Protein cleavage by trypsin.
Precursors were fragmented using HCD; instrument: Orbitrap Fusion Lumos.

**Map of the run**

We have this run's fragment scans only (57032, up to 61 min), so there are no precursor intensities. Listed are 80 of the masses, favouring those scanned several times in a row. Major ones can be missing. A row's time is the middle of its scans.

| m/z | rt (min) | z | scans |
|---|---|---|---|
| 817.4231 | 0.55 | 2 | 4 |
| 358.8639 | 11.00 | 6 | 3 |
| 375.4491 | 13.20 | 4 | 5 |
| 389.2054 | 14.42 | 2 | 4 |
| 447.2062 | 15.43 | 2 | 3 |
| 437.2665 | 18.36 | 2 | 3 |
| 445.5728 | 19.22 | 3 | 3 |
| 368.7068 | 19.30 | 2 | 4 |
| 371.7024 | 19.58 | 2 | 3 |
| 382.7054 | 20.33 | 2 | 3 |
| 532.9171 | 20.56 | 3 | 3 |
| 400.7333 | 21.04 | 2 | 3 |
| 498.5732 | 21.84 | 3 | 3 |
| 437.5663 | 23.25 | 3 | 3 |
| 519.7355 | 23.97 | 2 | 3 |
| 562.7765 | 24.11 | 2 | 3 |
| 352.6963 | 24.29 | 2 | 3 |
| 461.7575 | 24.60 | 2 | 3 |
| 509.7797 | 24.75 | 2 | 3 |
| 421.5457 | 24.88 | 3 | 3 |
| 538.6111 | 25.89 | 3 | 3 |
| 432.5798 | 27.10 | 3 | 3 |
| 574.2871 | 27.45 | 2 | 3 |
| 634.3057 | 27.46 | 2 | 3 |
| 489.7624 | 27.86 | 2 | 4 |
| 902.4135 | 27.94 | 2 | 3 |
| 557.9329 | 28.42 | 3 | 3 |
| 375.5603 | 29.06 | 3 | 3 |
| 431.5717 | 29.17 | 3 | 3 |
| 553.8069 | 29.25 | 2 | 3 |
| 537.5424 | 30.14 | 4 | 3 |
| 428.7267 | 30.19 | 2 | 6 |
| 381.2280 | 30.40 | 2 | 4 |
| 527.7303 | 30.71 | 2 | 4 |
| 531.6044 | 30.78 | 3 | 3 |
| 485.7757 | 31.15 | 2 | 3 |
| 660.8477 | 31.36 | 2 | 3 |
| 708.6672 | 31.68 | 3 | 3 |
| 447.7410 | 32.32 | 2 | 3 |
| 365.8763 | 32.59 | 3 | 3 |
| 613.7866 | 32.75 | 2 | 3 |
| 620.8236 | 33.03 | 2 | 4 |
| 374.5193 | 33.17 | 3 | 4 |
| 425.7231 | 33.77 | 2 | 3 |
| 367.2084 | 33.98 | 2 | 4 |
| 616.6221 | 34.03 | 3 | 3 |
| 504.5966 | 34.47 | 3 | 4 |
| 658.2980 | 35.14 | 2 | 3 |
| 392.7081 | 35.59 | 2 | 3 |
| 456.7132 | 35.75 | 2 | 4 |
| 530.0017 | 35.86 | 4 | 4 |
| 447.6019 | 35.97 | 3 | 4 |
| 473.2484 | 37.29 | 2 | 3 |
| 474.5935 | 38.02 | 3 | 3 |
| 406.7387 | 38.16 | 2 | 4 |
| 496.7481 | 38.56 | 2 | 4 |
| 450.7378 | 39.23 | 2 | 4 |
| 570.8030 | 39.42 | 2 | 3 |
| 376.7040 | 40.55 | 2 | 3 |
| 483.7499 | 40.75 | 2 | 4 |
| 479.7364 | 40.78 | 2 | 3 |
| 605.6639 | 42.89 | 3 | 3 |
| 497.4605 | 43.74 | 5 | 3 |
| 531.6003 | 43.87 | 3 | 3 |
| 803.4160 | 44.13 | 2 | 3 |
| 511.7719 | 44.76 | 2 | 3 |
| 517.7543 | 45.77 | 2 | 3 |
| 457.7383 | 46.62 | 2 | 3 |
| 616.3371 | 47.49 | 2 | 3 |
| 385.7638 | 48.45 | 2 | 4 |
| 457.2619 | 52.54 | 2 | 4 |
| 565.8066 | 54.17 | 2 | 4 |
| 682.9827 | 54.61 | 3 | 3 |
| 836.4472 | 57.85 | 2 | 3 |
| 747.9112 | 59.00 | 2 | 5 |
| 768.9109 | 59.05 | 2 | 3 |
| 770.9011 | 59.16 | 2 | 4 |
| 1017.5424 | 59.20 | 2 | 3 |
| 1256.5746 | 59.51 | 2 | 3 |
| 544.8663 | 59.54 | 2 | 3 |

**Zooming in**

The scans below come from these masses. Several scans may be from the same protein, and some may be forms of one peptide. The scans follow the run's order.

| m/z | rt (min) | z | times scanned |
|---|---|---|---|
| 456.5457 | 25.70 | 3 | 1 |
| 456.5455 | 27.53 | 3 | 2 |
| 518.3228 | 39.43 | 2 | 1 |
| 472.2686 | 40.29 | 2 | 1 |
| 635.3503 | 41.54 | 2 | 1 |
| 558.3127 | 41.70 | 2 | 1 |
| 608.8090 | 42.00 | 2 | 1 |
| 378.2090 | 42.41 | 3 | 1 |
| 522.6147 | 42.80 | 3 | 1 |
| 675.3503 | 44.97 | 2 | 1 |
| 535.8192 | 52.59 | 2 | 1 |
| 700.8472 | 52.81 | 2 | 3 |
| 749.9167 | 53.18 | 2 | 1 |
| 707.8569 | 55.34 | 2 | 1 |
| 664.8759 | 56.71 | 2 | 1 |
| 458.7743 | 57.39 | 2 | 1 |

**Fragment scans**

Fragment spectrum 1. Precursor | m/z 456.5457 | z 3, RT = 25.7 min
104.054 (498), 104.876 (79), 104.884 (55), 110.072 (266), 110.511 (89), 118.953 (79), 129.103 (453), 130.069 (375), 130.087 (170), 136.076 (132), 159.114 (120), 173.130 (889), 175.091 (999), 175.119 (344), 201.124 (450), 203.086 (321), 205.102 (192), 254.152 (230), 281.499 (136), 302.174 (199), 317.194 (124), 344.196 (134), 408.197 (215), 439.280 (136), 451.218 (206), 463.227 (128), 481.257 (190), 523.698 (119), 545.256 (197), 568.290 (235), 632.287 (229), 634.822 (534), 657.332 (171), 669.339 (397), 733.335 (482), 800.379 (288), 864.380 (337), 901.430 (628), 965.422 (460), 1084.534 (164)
Matched peaks:
| m/z | ion |
|---|---|
| 408.197 | y3 +NM(ox)K |
| 545.256 | y4 +H |
| 632.287 | y5 +S |
| 733.335 | y6 +T |
| 864.380 | y7 +M |
| 965.422 | y8 +T |
| 203.086 | b2 +MA |
| 129.103 | y1-H2O |
| 130.087 | y1-NH3 |
| 344.196 | y3-CH4SO |
| 481.257 | y4-CH4SO |
| 568.290 | y5-CH4SO |
| 669.339 | y6-CH4SO |
| 800.379 | y7-CH4SO |
| 901.430 | y8-CH4SO |
| 175.091 | a2 |
| 302.174 | int SIT |
| 104.054 | immonium M |
| 110.072 | immonium H |
Proposed sequence: MASITMTSHNM(ox)K 0.99

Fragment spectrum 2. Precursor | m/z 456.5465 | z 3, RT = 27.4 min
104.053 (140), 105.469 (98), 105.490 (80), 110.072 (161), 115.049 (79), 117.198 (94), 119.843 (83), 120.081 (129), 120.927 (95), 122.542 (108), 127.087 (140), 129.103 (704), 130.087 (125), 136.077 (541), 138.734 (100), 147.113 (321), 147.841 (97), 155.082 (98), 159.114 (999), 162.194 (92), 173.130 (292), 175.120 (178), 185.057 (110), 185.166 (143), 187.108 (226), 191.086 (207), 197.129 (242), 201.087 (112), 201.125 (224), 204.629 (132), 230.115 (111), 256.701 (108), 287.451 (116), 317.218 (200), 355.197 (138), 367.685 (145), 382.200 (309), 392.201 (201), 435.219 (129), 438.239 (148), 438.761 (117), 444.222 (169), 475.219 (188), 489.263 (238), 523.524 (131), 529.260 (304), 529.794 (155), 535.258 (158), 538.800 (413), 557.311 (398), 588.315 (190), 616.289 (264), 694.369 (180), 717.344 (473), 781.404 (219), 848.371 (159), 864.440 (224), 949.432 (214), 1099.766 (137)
Matched peaks:
| m/z | ion |
|---|---|
| 147.113 | y1 +K |
| 392.201 | y3 +NM |
| 529.260 | y4 +H |
| 616.289 | y5 +S |
| 717.344 | y6 +T |
| 848.371 | y7 +M |
| 949.432 | y8 +T |
| 475.219 | y8++ |
| 129.103 | y1-H2O |
| 130.087 | y1-NH3 |
| 155.082 | b2-CH4SO |
| 355.197 | b4-CH4SO |
| 191.086 | a2 |
| 104.053 | immonium M |
| 110.072 | immonium H |
Proposed sequence: M(ox)ASITMTSHNMK 0.99

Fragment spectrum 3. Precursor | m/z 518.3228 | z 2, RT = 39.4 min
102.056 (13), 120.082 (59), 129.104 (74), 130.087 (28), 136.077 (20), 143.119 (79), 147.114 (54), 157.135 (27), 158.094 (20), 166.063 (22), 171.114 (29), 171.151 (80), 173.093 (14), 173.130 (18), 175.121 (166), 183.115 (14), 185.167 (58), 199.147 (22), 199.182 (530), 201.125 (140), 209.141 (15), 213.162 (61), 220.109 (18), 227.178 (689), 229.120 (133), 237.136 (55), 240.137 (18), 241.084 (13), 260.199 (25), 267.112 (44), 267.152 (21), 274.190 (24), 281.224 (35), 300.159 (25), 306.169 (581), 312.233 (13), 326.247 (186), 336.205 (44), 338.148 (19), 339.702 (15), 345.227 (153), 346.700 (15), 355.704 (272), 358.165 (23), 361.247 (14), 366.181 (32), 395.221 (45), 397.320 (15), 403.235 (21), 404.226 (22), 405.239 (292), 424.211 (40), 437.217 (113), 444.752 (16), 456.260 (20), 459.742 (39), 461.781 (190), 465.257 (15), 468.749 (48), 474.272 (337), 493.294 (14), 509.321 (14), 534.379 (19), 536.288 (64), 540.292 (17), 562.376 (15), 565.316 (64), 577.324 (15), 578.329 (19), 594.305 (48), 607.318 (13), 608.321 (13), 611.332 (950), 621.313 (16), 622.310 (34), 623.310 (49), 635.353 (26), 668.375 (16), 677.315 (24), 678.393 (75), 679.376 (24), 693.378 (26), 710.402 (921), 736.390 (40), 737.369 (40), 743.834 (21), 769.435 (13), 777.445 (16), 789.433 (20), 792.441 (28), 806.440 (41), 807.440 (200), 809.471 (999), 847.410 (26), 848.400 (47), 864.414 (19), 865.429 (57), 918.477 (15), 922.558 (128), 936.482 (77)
Matched peaks:
| m/z | ion |
|---|---|
| 175.121 | y1 +R |
| 274.190 | y2 +V |
| 345.227 | y3 +A |
| 474.272 | y4 +E |
| 611.332 | y5 +H |
| 306.169 | y5++ |
| 710.402 | y6 +V |
| 355.704 | y6++ |
| 809.471 | y7 +V |
| 405.239 | y7++ |
| 922.558 | y8 +L |
| 461.781 | y8++ |
| 227.178 | b2 +LL |
| 326.247 | b3 +V |
| 562.376 | b5 +VH |
| 158.094 | y1-NH3 |
| 456.260 | y4-H2O |
| 594.305 | y5-NH3 |
| 693.378 | y6-NH3 |
| 346.700 | y6-H2O++ |
| 792.441 | y7-NH3 |
| 199.182 | a2 |
| 534.379 | a5 |
| 509.321 | parent-H2O++ |
| 143.119 | int AV-CO |
| 171.114 | int AV |
| 171.151 | int VV-CO |
| 185.167 | int LV-CO |
| 199.147 | int VV |
| 209.141 | int VH-CO |
| 213.162 | int LV |
| 237.136 | int VH |
| 267.112 | int HE |
| 300.159 | int EAV |
| 312.233 | int LVV |
| 336.205 | int VVH |
| 338.148 | int HEA |
| 366.181 | int VHE |
| 437.217 | int VHEA |
| 102.056 | immonium E |
Proposed sequence: LLVVHEAVR 0.99

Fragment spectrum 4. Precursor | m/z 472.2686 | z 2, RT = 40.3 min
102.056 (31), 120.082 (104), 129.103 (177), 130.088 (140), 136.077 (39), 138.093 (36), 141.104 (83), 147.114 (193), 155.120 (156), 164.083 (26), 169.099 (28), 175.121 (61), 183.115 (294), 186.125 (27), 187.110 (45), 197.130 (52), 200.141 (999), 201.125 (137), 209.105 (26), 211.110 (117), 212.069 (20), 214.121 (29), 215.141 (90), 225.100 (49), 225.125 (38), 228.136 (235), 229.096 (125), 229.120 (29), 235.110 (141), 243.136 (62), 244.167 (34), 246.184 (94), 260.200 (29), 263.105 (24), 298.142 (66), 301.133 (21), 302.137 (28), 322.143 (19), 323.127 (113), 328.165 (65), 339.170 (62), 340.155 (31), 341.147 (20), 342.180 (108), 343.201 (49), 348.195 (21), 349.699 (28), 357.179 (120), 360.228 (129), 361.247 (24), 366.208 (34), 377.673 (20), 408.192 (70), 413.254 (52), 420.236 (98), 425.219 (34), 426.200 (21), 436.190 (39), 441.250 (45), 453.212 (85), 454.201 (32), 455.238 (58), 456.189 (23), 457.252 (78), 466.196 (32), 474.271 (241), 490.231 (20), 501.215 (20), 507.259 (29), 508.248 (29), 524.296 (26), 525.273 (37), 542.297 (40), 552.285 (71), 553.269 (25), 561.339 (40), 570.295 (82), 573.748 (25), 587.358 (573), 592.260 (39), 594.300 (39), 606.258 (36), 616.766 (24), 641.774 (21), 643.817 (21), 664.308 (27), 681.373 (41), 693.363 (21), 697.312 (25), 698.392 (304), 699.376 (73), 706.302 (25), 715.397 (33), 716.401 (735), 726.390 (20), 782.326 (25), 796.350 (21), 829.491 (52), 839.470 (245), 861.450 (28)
Matched peaks:
| m/z | ion |
|---|---|
| 147.114 | y1 +K |
| 246.184 | y2 +V |
| 360.228 | y3 +N |
| 474.271 | y4 +N |
| 587.358 | y5 +L |
| 716.401 | y6 +E |
| 829.491 | y7 +L |
| 228.136 | b2 +NL |
| 357.179 | b3 +E |
| 129.103 | y1-H2O |
| 130.088 | y1-NH3 |
| 343.201 | y3-NH3 |
| 698.392 | y6-H2O |
| 699.376 | y6-NH3 |
| 349.699 | y6-H2O++ |
| 211.110 | b2-NH3 |
| 339.170 | b3-H2O |
| 340.155 | b3-NH3 |
| 200.141 | a2 |
| 186.125 | int NV-CO |
| 214.121 | int NV |
| 215.141 | int LE-CO |
| 225.125 | int LE-H2O |
| 229.096 | int NN |
| 243.136 | int LE |
| 328.165 | int NNV |
| 342.180 | int LNN |
| 441.250 | int LNNV |
| 102.056 | immonium E |
Proposed sequence: NLELNNVK 0.99

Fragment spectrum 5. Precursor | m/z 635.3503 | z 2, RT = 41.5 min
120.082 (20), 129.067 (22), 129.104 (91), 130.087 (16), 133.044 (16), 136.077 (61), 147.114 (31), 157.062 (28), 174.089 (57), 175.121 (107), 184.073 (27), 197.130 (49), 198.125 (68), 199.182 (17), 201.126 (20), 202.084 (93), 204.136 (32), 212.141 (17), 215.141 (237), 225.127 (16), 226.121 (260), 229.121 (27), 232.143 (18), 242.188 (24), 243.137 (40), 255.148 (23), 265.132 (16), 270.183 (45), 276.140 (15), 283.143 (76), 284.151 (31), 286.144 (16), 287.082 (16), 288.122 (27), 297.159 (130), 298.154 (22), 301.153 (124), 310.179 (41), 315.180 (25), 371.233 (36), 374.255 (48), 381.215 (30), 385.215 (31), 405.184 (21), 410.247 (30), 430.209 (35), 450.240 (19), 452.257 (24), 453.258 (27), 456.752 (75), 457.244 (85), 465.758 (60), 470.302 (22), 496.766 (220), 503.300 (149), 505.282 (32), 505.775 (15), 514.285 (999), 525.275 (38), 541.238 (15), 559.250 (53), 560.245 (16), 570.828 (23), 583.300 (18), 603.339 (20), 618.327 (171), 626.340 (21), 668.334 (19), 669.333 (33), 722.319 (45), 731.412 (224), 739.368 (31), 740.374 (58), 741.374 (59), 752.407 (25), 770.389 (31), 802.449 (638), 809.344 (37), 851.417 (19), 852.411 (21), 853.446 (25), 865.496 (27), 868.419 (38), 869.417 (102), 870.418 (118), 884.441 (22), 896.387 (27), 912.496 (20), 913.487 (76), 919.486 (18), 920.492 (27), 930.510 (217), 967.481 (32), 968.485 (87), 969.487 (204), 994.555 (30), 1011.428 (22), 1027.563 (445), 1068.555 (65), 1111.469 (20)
Matched peaks:
| m/z | ion |
|---|---|
| 175.121 | y1 +R |
| 374.255 | y3 +AK |
| 503.300 | y4 +E |
| 618.327 | y5 +D |
| 731.412 | y6 +L |
| 802.449 | y7 +A |
| 930.510 | y8 +Q |
| 465.758 | y8++ |
| 1027.563 | y9 +P |
| 514.285 | y9++ |
| 570.828 | y10++ +L |
| 243.137 | b2 +EL |
| 967.481 | b9 |
| 301.153 | y5-NH3++ |
| 912.496 | y8-H2O |
| 913.487 | y8-NH3 |
| 456.752 | y8-H2O++ |
| 457.244 | y8-NH3++ |
| 505.282 | y9-H2O++ |
| 505.775 | y9-NH3++ |
| 225.127 | b2-H2O |
| 450.240 | b4-H2O |
| 215.141 | a2 |
| 626.340 | parent-H2O++ |
| 198.125 | int PQ-CO |
| 201.126 | int LD-CO |
| 226.121 | int PQ |
| 229.121 | int LD |
| 297.159 | int PQA |
| 410.247 | int LPQA |
| 525.275 | int PQALD |
Proposed sequence: ELPQALDEAKR 0.99

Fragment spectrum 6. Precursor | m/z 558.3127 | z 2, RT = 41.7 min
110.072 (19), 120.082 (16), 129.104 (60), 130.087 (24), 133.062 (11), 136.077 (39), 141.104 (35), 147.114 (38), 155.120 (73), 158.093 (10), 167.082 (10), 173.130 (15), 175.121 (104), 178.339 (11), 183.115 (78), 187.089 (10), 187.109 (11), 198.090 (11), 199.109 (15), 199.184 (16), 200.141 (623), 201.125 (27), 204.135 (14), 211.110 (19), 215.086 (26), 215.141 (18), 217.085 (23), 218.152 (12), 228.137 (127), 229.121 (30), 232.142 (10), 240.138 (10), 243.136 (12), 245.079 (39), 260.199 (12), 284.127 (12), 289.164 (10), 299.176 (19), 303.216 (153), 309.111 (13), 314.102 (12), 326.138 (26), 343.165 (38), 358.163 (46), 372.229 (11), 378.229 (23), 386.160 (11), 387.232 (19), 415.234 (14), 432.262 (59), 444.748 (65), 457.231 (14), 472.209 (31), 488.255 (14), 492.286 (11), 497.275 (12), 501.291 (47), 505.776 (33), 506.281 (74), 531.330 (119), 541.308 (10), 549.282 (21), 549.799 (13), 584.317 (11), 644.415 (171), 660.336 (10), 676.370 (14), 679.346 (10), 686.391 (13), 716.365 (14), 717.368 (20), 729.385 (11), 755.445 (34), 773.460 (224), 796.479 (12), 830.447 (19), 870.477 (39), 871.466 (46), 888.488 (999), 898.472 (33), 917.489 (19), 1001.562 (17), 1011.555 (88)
Matched peaks:
| m/z | ion |
|---|---|
| 175.121 | y1 +R |
| 303.216 | y2 +K |
| 432.262 | y3 +E |
| 531.330 | y4 +V |
| 644.415 | y5 +L |
| 773.460 | y6 +E |
| 387.232 | y6++ |
| 888.488 | y7 +D |
| 444.748 | y7++ |
| 501.291 | y8++ +I |
| 228.137 | b2 +NI |
| 343.165 | b3 +D |
| 472.209 | b4 +E |
| 158.093 | y1-NH3 |
| 415.234 | y3-NH3 |
| 755.445 | y6-H2O |
| 378.229 | y6-H2O++ |
| 870.477 | y7-H2O |
| 871.466 | y7-NH3 |
| 492.286 | y8-H2O++ |
| 211.110 | b2-NH3 |
| 326.138 | b3-NH3 |
| 200.141 | a2 |
| 549.799 | parent-NH3++ |
| 201.125 | int ID-CO |
| 215.141 | int EL-CO |
| 217.085 | int DE-CO |
| 229.121 | int ID |
| 243.136 | int EL |
| 245.079 | int DE |
| 358.163 | int IDE |
| 457.231 | int DELV |
Proposed sequence: NIDELVEKR 0.99

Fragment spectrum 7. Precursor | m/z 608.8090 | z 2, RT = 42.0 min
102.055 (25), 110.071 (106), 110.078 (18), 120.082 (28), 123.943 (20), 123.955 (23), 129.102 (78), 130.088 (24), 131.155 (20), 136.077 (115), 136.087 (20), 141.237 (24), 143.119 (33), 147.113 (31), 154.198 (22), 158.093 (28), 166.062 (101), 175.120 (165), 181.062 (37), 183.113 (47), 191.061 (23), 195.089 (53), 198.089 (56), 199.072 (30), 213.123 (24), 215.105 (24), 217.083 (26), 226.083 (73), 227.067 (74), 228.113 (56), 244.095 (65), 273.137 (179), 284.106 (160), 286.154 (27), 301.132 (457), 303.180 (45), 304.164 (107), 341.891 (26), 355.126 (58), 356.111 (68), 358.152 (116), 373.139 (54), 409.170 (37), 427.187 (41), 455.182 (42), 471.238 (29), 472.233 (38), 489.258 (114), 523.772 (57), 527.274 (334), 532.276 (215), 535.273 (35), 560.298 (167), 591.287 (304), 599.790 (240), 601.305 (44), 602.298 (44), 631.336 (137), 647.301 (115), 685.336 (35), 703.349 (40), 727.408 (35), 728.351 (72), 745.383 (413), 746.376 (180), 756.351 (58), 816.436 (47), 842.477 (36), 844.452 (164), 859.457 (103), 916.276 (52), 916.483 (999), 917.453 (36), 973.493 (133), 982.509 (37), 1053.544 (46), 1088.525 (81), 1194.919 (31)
Matched peaks:
| m/z | ion |
|---|---|
| 175.120 | y1 +R |
| 304.164 | y2 +E |
| 532.276 | y4 +VE |
| 647.301 | y5 +D |
| 746.376 | y6 +V |
| 859.457 | y7 +L |
| 916.483 | y8 +G |
| 1053.544 | y9 +H |
| 527.274 | y9++ |
| 301.132 | b2 +YH |
| 358.152 | b3 +G |
| 471.238 | b4 +L |
| 685.336 | b6 +VD |
| 158.093 | y1-NH3 |
| 286.154 | y2-H2O |
| 273.137 | a2 |
| 195.089 | int HG |
| 215.105 | int VD |
| 102.055 | immonium E |
| 110.071 | immonium H |
| 136.077 | immonium Y |
Proposed sequence: YHGLVDVEER 0.99

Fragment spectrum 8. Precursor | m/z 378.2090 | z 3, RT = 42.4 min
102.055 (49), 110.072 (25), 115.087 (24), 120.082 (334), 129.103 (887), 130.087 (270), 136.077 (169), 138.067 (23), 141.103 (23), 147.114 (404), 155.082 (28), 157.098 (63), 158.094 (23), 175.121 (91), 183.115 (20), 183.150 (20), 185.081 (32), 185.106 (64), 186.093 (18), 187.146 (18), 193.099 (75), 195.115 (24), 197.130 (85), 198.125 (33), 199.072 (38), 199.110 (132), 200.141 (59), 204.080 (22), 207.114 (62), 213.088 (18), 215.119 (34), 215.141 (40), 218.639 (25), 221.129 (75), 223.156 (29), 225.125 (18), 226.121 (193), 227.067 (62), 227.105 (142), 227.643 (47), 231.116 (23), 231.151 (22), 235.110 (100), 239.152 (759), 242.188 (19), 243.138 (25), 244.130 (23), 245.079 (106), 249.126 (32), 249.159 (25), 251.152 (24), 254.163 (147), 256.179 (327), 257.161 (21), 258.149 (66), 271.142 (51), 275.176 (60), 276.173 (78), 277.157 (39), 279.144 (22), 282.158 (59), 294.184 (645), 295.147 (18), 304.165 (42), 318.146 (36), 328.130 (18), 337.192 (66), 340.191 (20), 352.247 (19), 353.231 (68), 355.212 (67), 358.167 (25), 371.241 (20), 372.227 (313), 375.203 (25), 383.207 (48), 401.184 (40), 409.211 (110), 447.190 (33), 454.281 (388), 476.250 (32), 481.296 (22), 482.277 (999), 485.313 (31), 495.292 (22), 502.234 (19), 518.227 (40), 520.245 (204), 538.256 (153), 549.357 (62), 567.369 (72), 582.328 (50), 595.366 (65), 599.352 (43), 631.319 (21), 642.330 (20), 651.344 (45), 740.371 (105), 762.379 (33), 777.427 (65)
Matched peaks:
| m/z | ion |
|---|---|
| 147.114 | y1 +K |
| 294.184 | y2 +F |
| 409.211 | y3 +D |
| 538.256 | y4 +E |
| 651.344 | y5 +I |
| 256.179 | b2 +VR |
| 353.231 | b3 +P |
| 482.277 | b4 +E |
| 595.366 | b5 +I |
| 129.103 | y1-H2O |
| 130.087 | y1-NH3 |
| 276.173 | y2-H2O |
| 277.157 | y2-NH3 |
| 520.245 | y4-H2O |
| 762.379 | y6-H2O |
| 239.152 | b2-NH3 |
| 454.281 | a4 |
| 567.369 | a5 |
| 199.110 | int PE-CO |
| 215.141 | int EI-CO |
| 225.125 | int EI-H2O |
| 227.067 | int ED-H2O |
| 227.105 | int PE |
| 243.138 | int EI |
| 245.079 | int ED |
| 254.163 | int RP |
| 340.191 | int PEI |
| 358.167 | int IED |
| 383.207 | int RPE |
| 102.055 | immonium E |
| 120.082 | immonium F |
Proposed sequence: VRPEIEDFK 0.99

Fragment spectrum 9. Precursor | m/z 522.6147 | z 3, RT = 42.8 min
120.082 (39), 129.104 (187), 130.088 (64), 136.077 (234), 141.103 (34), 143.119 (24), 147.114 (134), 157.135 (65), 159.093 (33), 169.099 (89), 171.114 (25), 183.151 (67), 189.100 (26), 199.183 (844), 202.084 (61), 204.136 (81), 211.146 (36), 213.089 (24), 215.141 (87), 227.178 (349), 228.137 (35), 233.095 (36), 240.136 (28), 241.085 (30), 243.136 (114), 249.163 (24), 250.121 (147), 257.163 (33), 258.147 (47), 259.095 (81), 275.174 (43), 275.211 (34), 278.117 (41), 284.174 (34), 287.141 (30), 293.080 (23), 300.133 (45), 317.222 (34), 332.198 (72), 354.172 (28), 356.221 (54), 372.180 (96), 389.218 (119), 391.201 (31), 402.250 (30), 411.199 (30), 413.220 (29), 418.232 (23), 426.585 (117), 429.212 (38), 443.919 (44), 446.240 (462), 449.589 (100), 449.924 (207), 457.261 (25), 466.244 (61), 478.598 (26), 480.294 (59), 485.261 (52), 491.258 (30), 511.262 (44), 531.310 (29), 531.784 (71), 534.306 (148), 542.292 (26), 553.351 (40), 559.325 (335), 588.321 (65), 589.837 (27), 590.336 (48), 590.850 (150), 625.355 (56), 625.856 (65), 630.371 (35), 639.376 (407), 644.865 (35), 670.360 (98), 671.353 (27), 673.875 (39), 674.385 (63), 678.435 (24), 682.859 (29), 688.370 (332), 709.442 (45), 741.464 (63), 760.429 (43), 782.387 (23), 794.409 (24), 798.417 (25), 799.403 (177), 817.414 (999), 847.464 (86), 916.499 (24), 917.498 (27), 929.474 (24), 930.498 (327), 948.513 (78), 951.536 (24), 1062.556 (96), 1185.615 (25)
Matched peaks:
| m/z | ion |
|---|---|
| 147.114 | y1 +K |
| 275.211 | y2 +K |
| 760.429 | y6 |
| 847.464 | y7 +S |
| 948.513 | y8 +T |
| 1062.556 | y9 +N |
| 531.784 | y9++ |
| 588.321 | y10++ +L |
| 644.865 | y11++ +L |
| 278.117 | b2 +NY |
| 391.201 | b3 +L |
| 129.104 | y1-H2O |
| 130.088 | y1-NH3 |
| 930.498 | y8-H2O |
| 466.244 | y8-NH3++ |
| 250.121 | a2 |
| 136.077 | immonium Y |
Proposed sequence: NYLLNTSEEQVKK 0.99

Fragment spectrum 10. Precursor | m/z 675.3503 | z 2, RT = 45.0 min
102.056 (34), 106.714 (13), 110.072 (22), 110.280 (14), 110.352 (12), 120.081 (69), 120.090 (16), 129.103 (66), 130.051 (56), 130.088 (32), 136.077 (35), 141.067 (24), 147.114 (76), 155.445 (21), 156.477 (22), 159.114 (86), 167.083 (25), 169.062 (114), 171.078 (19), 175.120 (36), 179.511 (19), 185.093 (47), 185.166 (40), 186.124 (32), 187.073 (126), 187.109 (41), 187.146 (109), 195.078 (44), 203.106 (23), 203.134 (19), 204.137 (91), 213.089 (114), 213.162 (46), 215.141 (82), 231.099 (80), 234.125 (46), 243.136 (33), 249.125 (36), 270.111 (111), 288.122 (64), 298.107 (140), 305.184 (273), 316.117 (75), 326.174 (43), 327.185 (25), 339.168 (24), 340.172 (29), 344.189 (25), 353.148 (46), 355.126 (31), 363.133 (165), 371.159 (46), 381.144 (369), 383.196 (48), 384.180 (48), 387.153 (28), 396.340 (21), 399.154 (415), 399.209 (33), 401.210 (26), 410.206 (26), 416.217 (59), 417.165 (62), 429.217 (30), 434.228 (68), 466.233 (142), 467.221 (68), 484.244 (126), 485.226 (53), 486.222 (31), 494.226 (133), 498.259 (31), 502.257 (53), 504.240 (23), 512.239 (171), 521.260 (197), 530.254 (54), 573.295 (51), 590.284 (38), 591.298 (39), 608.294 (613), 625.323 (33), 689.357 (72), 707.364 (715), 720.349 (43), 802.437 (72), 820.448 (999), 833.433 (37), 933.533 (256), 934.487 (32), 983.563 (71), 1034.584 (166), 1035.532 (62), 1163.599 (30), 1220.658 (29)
Matched peaks:
| m/z | ion |
|---|---|
| 147.114 | y1 +K |
| 204.137 | y2 +G |
| 305.184 | y3 +T |
| 434.228 | y4 +E |
| 521.260 | y5 +S |
| 608.294 | y6 +S |
| 707.364 | y7 +V |
| 820.448 | y8 +I |
| 933.533 | y9 +I |
| 1034.584 | y10 +T |
| 1220.658 | y12 +GE |
| 187.073 | b2 +EG |
| 316.117 | b3 +E |
| 417.165 | b4 +T |
| 530.254 | b5 +I |
| 129.103 | y1-H2O |
| 130.088 | y1-NH3 |
| 186.124 | y2-H2O |
| 187.109 | y2-NH3 |
| 416.217 | y4-H2O |
| 504.240 | y5-NH3 |
| 590.284 | y6-H2O |
| 689.357 | y7-H2O |
| 802.437 | y8-H2O |
| 169.062 | b2-H2O |
| 298.107 | b3-H2O |
| 399.154 | b4-H2O |
| 512.239 | b5-H2O |
| 625.323 | b6-H2O |
| 102.056 | a1 |
| 288.122 | a3 |
| 502.257 | a5 |
| 185.166 | int IV-CO |
| 187.146 | int TI-CO |
| 203.106 | int ET-CO |
| 213.089 | int ET-H2O |
| 213.162 | int IV |
| 215.141 | int TI |
| 231.099 | int ET |
| 401.210 | int GETI |
Proposed sequence: EGETIIVSSETGK 0.99

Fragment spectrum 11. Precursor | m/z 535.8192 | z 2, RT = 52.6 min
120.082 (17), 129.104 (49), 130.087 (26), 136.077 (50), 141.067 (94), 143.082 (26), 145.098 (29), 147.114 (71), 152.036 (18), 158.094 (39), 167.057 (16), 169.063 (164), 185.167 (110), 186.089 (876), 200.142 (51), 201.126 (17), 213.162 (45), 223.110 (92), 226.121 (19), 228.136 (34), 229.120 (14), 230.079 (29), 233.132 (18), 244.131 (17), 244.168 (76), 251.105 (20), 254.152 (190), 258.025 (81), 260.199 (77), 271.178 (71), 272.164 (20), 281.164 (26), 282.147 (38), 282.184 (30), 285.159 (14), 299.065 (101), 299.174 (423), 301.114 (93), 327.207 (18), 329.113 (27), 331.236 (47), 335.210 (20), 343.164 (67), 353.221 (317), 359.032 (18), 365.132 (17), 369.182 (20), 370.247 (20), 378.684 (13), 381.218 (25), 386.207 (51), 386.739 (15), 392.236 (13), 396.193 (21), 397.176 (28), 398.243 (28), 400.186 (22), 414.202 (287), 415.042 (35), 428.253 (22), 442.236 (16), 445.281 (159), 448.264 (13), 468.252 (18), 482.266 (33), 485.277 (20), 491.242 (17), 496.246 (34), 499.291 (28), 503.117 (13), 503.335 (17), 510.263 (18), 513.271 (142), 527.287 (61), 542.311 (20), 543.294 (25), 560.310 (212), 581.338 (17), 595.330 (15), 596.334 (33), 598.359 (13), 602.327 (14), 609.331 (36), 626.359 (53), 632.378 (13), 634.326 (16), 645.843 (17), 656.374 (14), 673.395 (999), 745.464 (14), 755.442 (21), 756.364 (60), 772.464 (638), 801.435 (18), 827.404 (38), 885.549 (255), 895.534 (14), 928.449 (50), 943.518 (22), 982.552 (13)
Matched peaks:
| m/z | ion |
|---|---|
| 147.114 | y1 +K |
| 260.199 | y2 +I |
| 331.236 | y3 +A |
| 445.281 | y4 +N |
| 560.310 | y5 +D |
| 673.395 | y6 +I |
| 772.464 | y7 +V |
| 386.739 | y7++ |
| 885.549 | y8 +L |
| 186.089 | b2 +AN |
| 299.174 | b3 +L |
| 398.243 | b4 +V |
| 626.359 | b6 +ID |
| 129.104 | y1-H2O |
| 130.087 | y1-NH3 |
| 428.253 | y4-NH3 |
| 656.374 | y6-NH3 |
| 755.442 | y7-NH3 |
| 169.063 | b2-NH3 |
| 281.164 | b3-H2O |
| 282.147 | b3-NH3 |
| 381.218 | b4-NH3 |
| 609.331 | b6-NH3 |
| 158.094 | a2 |
| 271.178 | a3 |
| 370.247 | a4 |
| 598.359 | a6 |
| 185.167 | int LV-CO |
| 200.142 | int NL-CO |
| 201.126 | int ID-CO |
| 213.162 | int LV |
| 228.136 | int NL |
| 229.120 | int ID |
| 230.079 | int DN |
| 327.207 | int NLV |
| 343.164 | int IDN |
| 414.202 | int IDNA |
| 442.236 | int VIDN |
Proposed sequence: ANLVIDNAIK 0.99

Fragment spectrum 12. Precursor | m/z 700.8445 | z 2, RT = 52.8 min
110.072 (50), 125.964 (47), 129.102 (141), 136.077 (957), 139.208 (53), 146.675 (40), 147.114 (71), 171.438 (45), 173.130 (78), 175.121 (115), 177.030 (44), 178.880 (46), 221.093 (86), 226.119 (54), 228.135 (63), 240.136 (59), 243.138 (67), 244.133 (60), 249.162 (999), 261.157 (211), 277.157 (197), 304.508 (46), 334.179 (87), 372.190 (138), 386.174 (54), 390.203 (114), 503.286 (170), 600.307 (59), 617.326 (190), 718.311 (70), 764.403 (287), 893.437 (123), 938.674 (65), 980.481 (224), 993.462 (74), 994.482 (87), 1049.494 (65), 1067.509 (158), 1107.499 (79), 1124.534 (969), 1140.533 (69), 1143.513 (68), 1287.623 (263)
Matched peaks:
| m/z | ion |
|---|---|
| 147.114 | y1 +K |
| 261.157 | y2 +N |
| 390.203 | y3 +E |
| 503.286 | y4 +L |
| 617.326 | y5 +N |
| 764.403 | y6 +F |
| 893.437 | y7 +E |
| 980.481 | y8 +S |
| 1067.509 | y9 +S |
| 1124.534 | y10 +G |
| 277.157 | b2 +IY |
| 334.179 | b3 +G |
| 1140.533 | b10 |
| 129.102 | y1-H2O |
| 244.133 | y2-NH3 |
| 372.190 | y3-H2O |
| 600.307 | y5-NH3 |
| 1049.494 | y9-H2O |
| 1107.499 | y10-NH3 |
| 993.462 | b9-H2O |
| 249.162 | a2 |
| 221.093 | int YG |
| 228.135 | int NL |
| 136.077 | immonium Y |
Proposed sequence: IYGSSEFNLENK 0.99

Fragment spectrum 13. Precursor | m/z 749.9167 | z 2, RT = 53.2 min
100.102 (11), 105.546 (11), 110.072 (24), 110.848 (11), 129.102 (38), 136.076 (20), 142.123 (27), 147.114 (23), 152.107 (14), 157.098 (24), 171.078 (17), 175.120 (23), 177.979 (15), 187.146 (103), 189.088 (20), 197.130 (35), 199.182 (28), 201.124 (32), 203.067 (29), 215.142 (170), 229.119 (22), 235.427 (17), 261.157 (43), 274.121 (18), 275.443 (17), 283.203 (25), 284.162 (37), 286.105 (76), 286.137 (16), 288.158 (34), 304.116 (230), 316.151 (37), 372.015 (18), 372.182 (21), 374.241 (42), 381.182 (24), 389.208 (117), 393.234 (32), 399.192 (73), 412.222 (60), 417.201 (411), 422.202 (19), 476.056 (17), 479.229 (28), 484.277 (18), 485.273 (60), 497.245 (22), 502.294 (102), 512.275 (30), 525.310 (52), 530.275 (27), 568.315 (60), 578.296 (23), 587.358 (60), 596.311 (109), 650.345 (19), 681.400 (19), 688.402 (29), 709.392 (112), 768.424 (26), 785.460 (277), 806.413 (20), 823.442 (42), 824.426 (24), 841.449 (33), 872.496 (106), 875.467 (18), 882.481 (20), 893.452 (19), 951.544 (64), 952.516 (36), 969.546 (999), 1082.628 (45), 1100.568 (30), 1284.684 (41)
Matched peaks:
| m/z | ion |
|---|---|
| 147.114 | y1 +K |
| 261.157 | y2 +N |
| 374.241 | y3 +I |
| 587.358 | y6 +GGV |
| 688.402 | y7 +T |
| 785.460 | y8 +P |
| 393.234 | y8++ |
| 872.496 | y9 +S |
| 969.546 | y10 +P |
| 485.273 | y10++ |
| 1082.628 | y11 +I |
| 1284.684 | y13 +SD |
| 215.142 | b2 +IT |
| 417.201 | b4 +SD |
| 530.275 | b5 +I |
| 129.102 | y1-H2O |
| 768.424 | y8-NH3 |
| 951.544 | y10-H2O |
| 952.516 | y10-NH3 |
| 197.130 | b2-H2O |
| 284.162 | b3-H2O |
| 399.192 | b4-H2O |
| 512.275 | b5-H2O |
| 187.146 | a2 |
| 389.208 | a4 |
| 502.294 | a5 |
| 157.098 | int GV |
| 171.078 | int TS-H2O |
| 189.088 | int TS |
| 201.124 | int DI-CO |
| 203.067 | int SD |
| 229.119 | int DI |
| 286.105 | int TSD-H2O |
| 304.116 | int TSD |
| 316.151 | int SDI |
| 412.222 | int PTGGV |
| 525.310 | int PTGGVI |
Proposed sequence: ITSDIPSPTGGVINK 0.99

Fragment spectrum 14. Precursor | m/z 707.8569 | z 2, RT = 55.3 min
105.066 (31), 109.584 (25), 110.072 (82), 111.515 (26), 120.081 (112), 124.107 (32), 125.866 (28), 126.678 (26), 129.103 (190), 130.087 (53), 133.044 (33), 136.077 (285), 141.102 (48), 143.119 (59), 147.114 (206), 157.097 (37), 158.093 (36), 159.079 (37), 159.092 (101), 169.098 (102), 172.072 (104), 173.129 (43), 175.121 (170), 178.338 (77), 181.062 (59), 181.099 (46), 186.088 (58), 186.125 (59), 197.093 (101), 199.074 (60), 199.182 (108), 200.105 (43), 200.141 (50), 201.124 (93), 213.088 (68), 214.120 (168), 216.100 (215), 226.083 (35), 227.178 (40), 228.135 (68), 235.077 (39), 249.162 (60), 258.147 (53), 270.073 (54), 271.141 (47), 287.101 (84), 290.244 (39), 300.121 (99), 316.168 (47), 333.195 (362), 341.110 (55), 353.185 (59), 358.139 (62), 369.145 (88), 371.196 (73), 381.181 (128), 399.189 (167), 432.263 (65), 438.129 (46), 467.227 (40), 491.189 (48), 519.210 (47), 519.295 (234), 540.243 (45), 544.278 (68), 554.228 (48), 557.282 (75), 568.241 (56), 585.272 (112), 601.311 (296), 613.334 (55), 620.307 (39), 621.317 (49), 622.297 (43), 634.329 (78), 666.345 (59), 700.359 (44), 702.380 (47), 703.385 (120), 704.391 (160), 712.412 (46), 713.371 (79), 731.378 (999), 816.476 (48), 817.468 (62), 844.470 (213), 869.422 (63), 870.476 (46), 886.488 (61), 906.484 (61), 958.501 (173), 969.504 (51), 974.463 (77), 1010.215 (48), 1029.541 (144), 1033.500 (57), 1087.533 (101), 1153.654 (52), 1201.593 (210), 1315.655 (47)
Matched peaks:
| m/z | ion |
|---|---|
| 147.114 | y1 +K |
| 333.195 | y2 +W |
| 432.263 | y3 +V |
| 519.295 | y4 +S |
| 634.329 | y5 +D |
| 731.378 | y6 +P |
| 844.470 | y7 +L |
| 958.501 | y8 +N |
| 1029.541 | y9 +A |
| 1201.593 | y11 +GD |
| 214.120 | b2 +VN |
| 271.141 | b3 +G |
| 129.103 | y1-H2O |
| 130.087 | y1-NH3 |
| 316.168 | y2-NH3 |
| 713.371 | y6-H2O |
| 197.093 | b2-NH3 |
| 369.145 | b4-NH3 |
| 554.228 | b6-NH3 |
| 186.125 | a2 |
| 287.101 | int NGD |
| 300.121 | int PDS |
| 358.139 | int NGDA |
| 399.189 | int PDSV |
| 585.272 | int PDSVW |
| 159.092 | immonium W |
Proposed sequence: VNGDANLPDSVWK 0.99

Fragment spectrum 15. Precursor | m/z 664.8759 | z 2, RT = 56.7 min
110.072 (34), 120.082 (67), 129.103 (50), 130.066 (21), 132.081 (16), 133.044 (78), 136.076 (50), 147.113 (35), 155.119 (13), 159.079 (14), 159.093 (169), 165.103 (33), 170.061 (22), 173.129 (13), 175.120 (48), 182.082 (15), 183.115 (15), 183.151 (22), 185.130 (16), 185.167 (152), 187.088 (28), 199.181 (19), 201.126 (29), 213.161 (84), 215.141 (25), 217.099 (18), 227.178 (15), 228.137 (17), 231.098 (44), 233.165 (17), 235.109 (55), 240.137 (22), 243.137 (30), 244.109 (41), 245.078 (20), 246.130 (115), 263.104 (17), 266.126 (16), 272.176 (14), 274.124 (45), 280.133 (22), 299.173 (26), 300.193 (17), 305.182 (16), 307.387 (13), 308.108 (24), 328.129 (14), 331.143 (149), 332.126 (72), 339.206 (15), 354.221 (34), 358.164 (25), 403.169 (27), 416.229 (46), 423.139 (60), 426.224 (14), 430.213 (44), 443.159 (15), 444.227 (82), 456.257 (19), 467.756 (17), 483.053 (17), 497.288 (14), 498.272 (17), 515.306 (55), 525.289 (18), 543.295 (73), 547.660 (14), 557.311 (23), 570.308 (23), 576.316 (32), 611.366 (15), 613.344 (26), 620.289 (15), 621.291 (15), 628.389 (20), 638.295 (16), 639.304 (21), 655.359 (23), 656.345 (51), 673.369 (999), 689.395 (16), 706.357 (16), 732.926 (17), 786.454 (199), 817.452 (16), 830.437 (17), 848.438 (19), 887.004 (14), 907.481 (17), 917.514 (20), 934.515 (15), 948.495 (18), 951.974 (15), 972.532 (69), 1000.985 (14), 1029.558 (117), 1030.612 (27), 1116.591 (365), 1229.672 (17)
Matched peaks:
| m/z | ion |
|---|---|
| 175.120 | y1 +R |
| 576.316 | y6 |
| 673.369 | y7 +P |
| 786.454 | y8 +I |
| 972.532 | y9 +W |
| 1029.558 | y10 +G |
| 1116.591 | y11 +S |
| 1229.672 | y12 +L |
| 213.161 | b2 +VL |
| 300.193 | b3 +S |
| 543.295 | b5 +GW |
| 655.359 | y7-H2O |
| 656.345 | y7-NH3 |
| 339.206 | b4-H2O |
| 525.289 | b5-H2O |
| 185.167 | a2 |
| 515.306 | a5 |
| 173.129 | int LS-CO |
| 183.115 | int LS-H2O |
| 201.126 | int LS |
| 244.109 | int GW |
| 331.143 | int SGW |
| 444.227 | int LSGW |
| 159.093 | immonium W |
Proposed sequence: VLSGWIPGSGSLR 0.99

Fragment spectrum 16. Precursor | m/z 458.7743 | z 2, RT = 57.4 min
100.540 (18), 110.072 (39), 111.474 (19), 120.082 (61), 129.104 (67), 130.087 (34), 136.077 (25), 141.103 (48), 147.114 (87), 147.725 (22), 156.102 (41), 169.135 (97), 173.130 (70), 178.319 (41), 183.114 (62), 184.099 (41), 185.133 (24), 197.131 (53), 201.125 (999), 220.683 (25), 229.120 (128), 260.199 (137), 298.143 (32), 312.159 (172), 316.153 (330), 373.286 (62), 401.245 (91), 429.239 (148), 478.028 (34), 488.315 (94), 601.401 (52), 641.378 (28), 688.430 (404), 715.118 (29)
Matched peaks:
| m/z | ion |
|---|---|
| 147.114 | y1 +K |
| 260.199 | y2 +I |
| 373.286 | y3 +I |
| 488.315 | y4 +D |
| 601.401 | y5 +I |
| 688.430 | y6 +S |
| 229.120 | b2 +DL |
| 316.153 | b3 +S |
| 429.239 | b4 +I |
| 129.104 | y1-H2O |
| 130.087 | y1-NH3 |
| 298.143 | b3-H2O |
| 201.125 | a2 |
| 401.245 | a4 |
Proposed sequence: DLSIDIIK 0.99

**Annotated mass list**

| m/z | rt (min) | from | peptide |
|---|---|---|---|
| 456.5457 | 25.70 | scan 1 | MASITMTSHNM(ox)K |
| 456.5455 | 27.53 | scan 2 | M(ox)ASITMTSHNMK |
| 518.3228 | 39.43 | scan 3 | LLVVHEAVR |
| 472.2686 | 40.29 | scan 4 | NLELNNVK |
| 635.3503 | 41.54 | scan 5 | ELPQALDEAKR |
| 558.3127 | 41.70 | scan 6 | NIDELVEKR |
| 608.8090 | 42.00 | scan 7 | YHGLVDVEER |
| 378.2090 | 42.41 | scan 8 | VRPEIEDFK |
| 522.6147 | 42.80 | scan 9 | NYLLNTSEEQVKK |
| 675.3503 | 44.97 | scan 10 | EGETIIVSSETGK |
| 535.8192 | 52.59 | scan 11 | ANLVIDNAIK |
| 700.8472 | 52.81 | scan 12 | IYGSSEFNLENK |
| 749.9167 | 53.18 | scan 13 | ITSDIPSPTGGVINK |
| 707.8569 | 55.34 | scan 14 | VNGDANLPDSVWK |
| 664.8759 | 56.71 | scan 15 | VLSGWIPGSGSLR |
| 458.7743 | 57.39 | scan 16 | DLSIDIIK |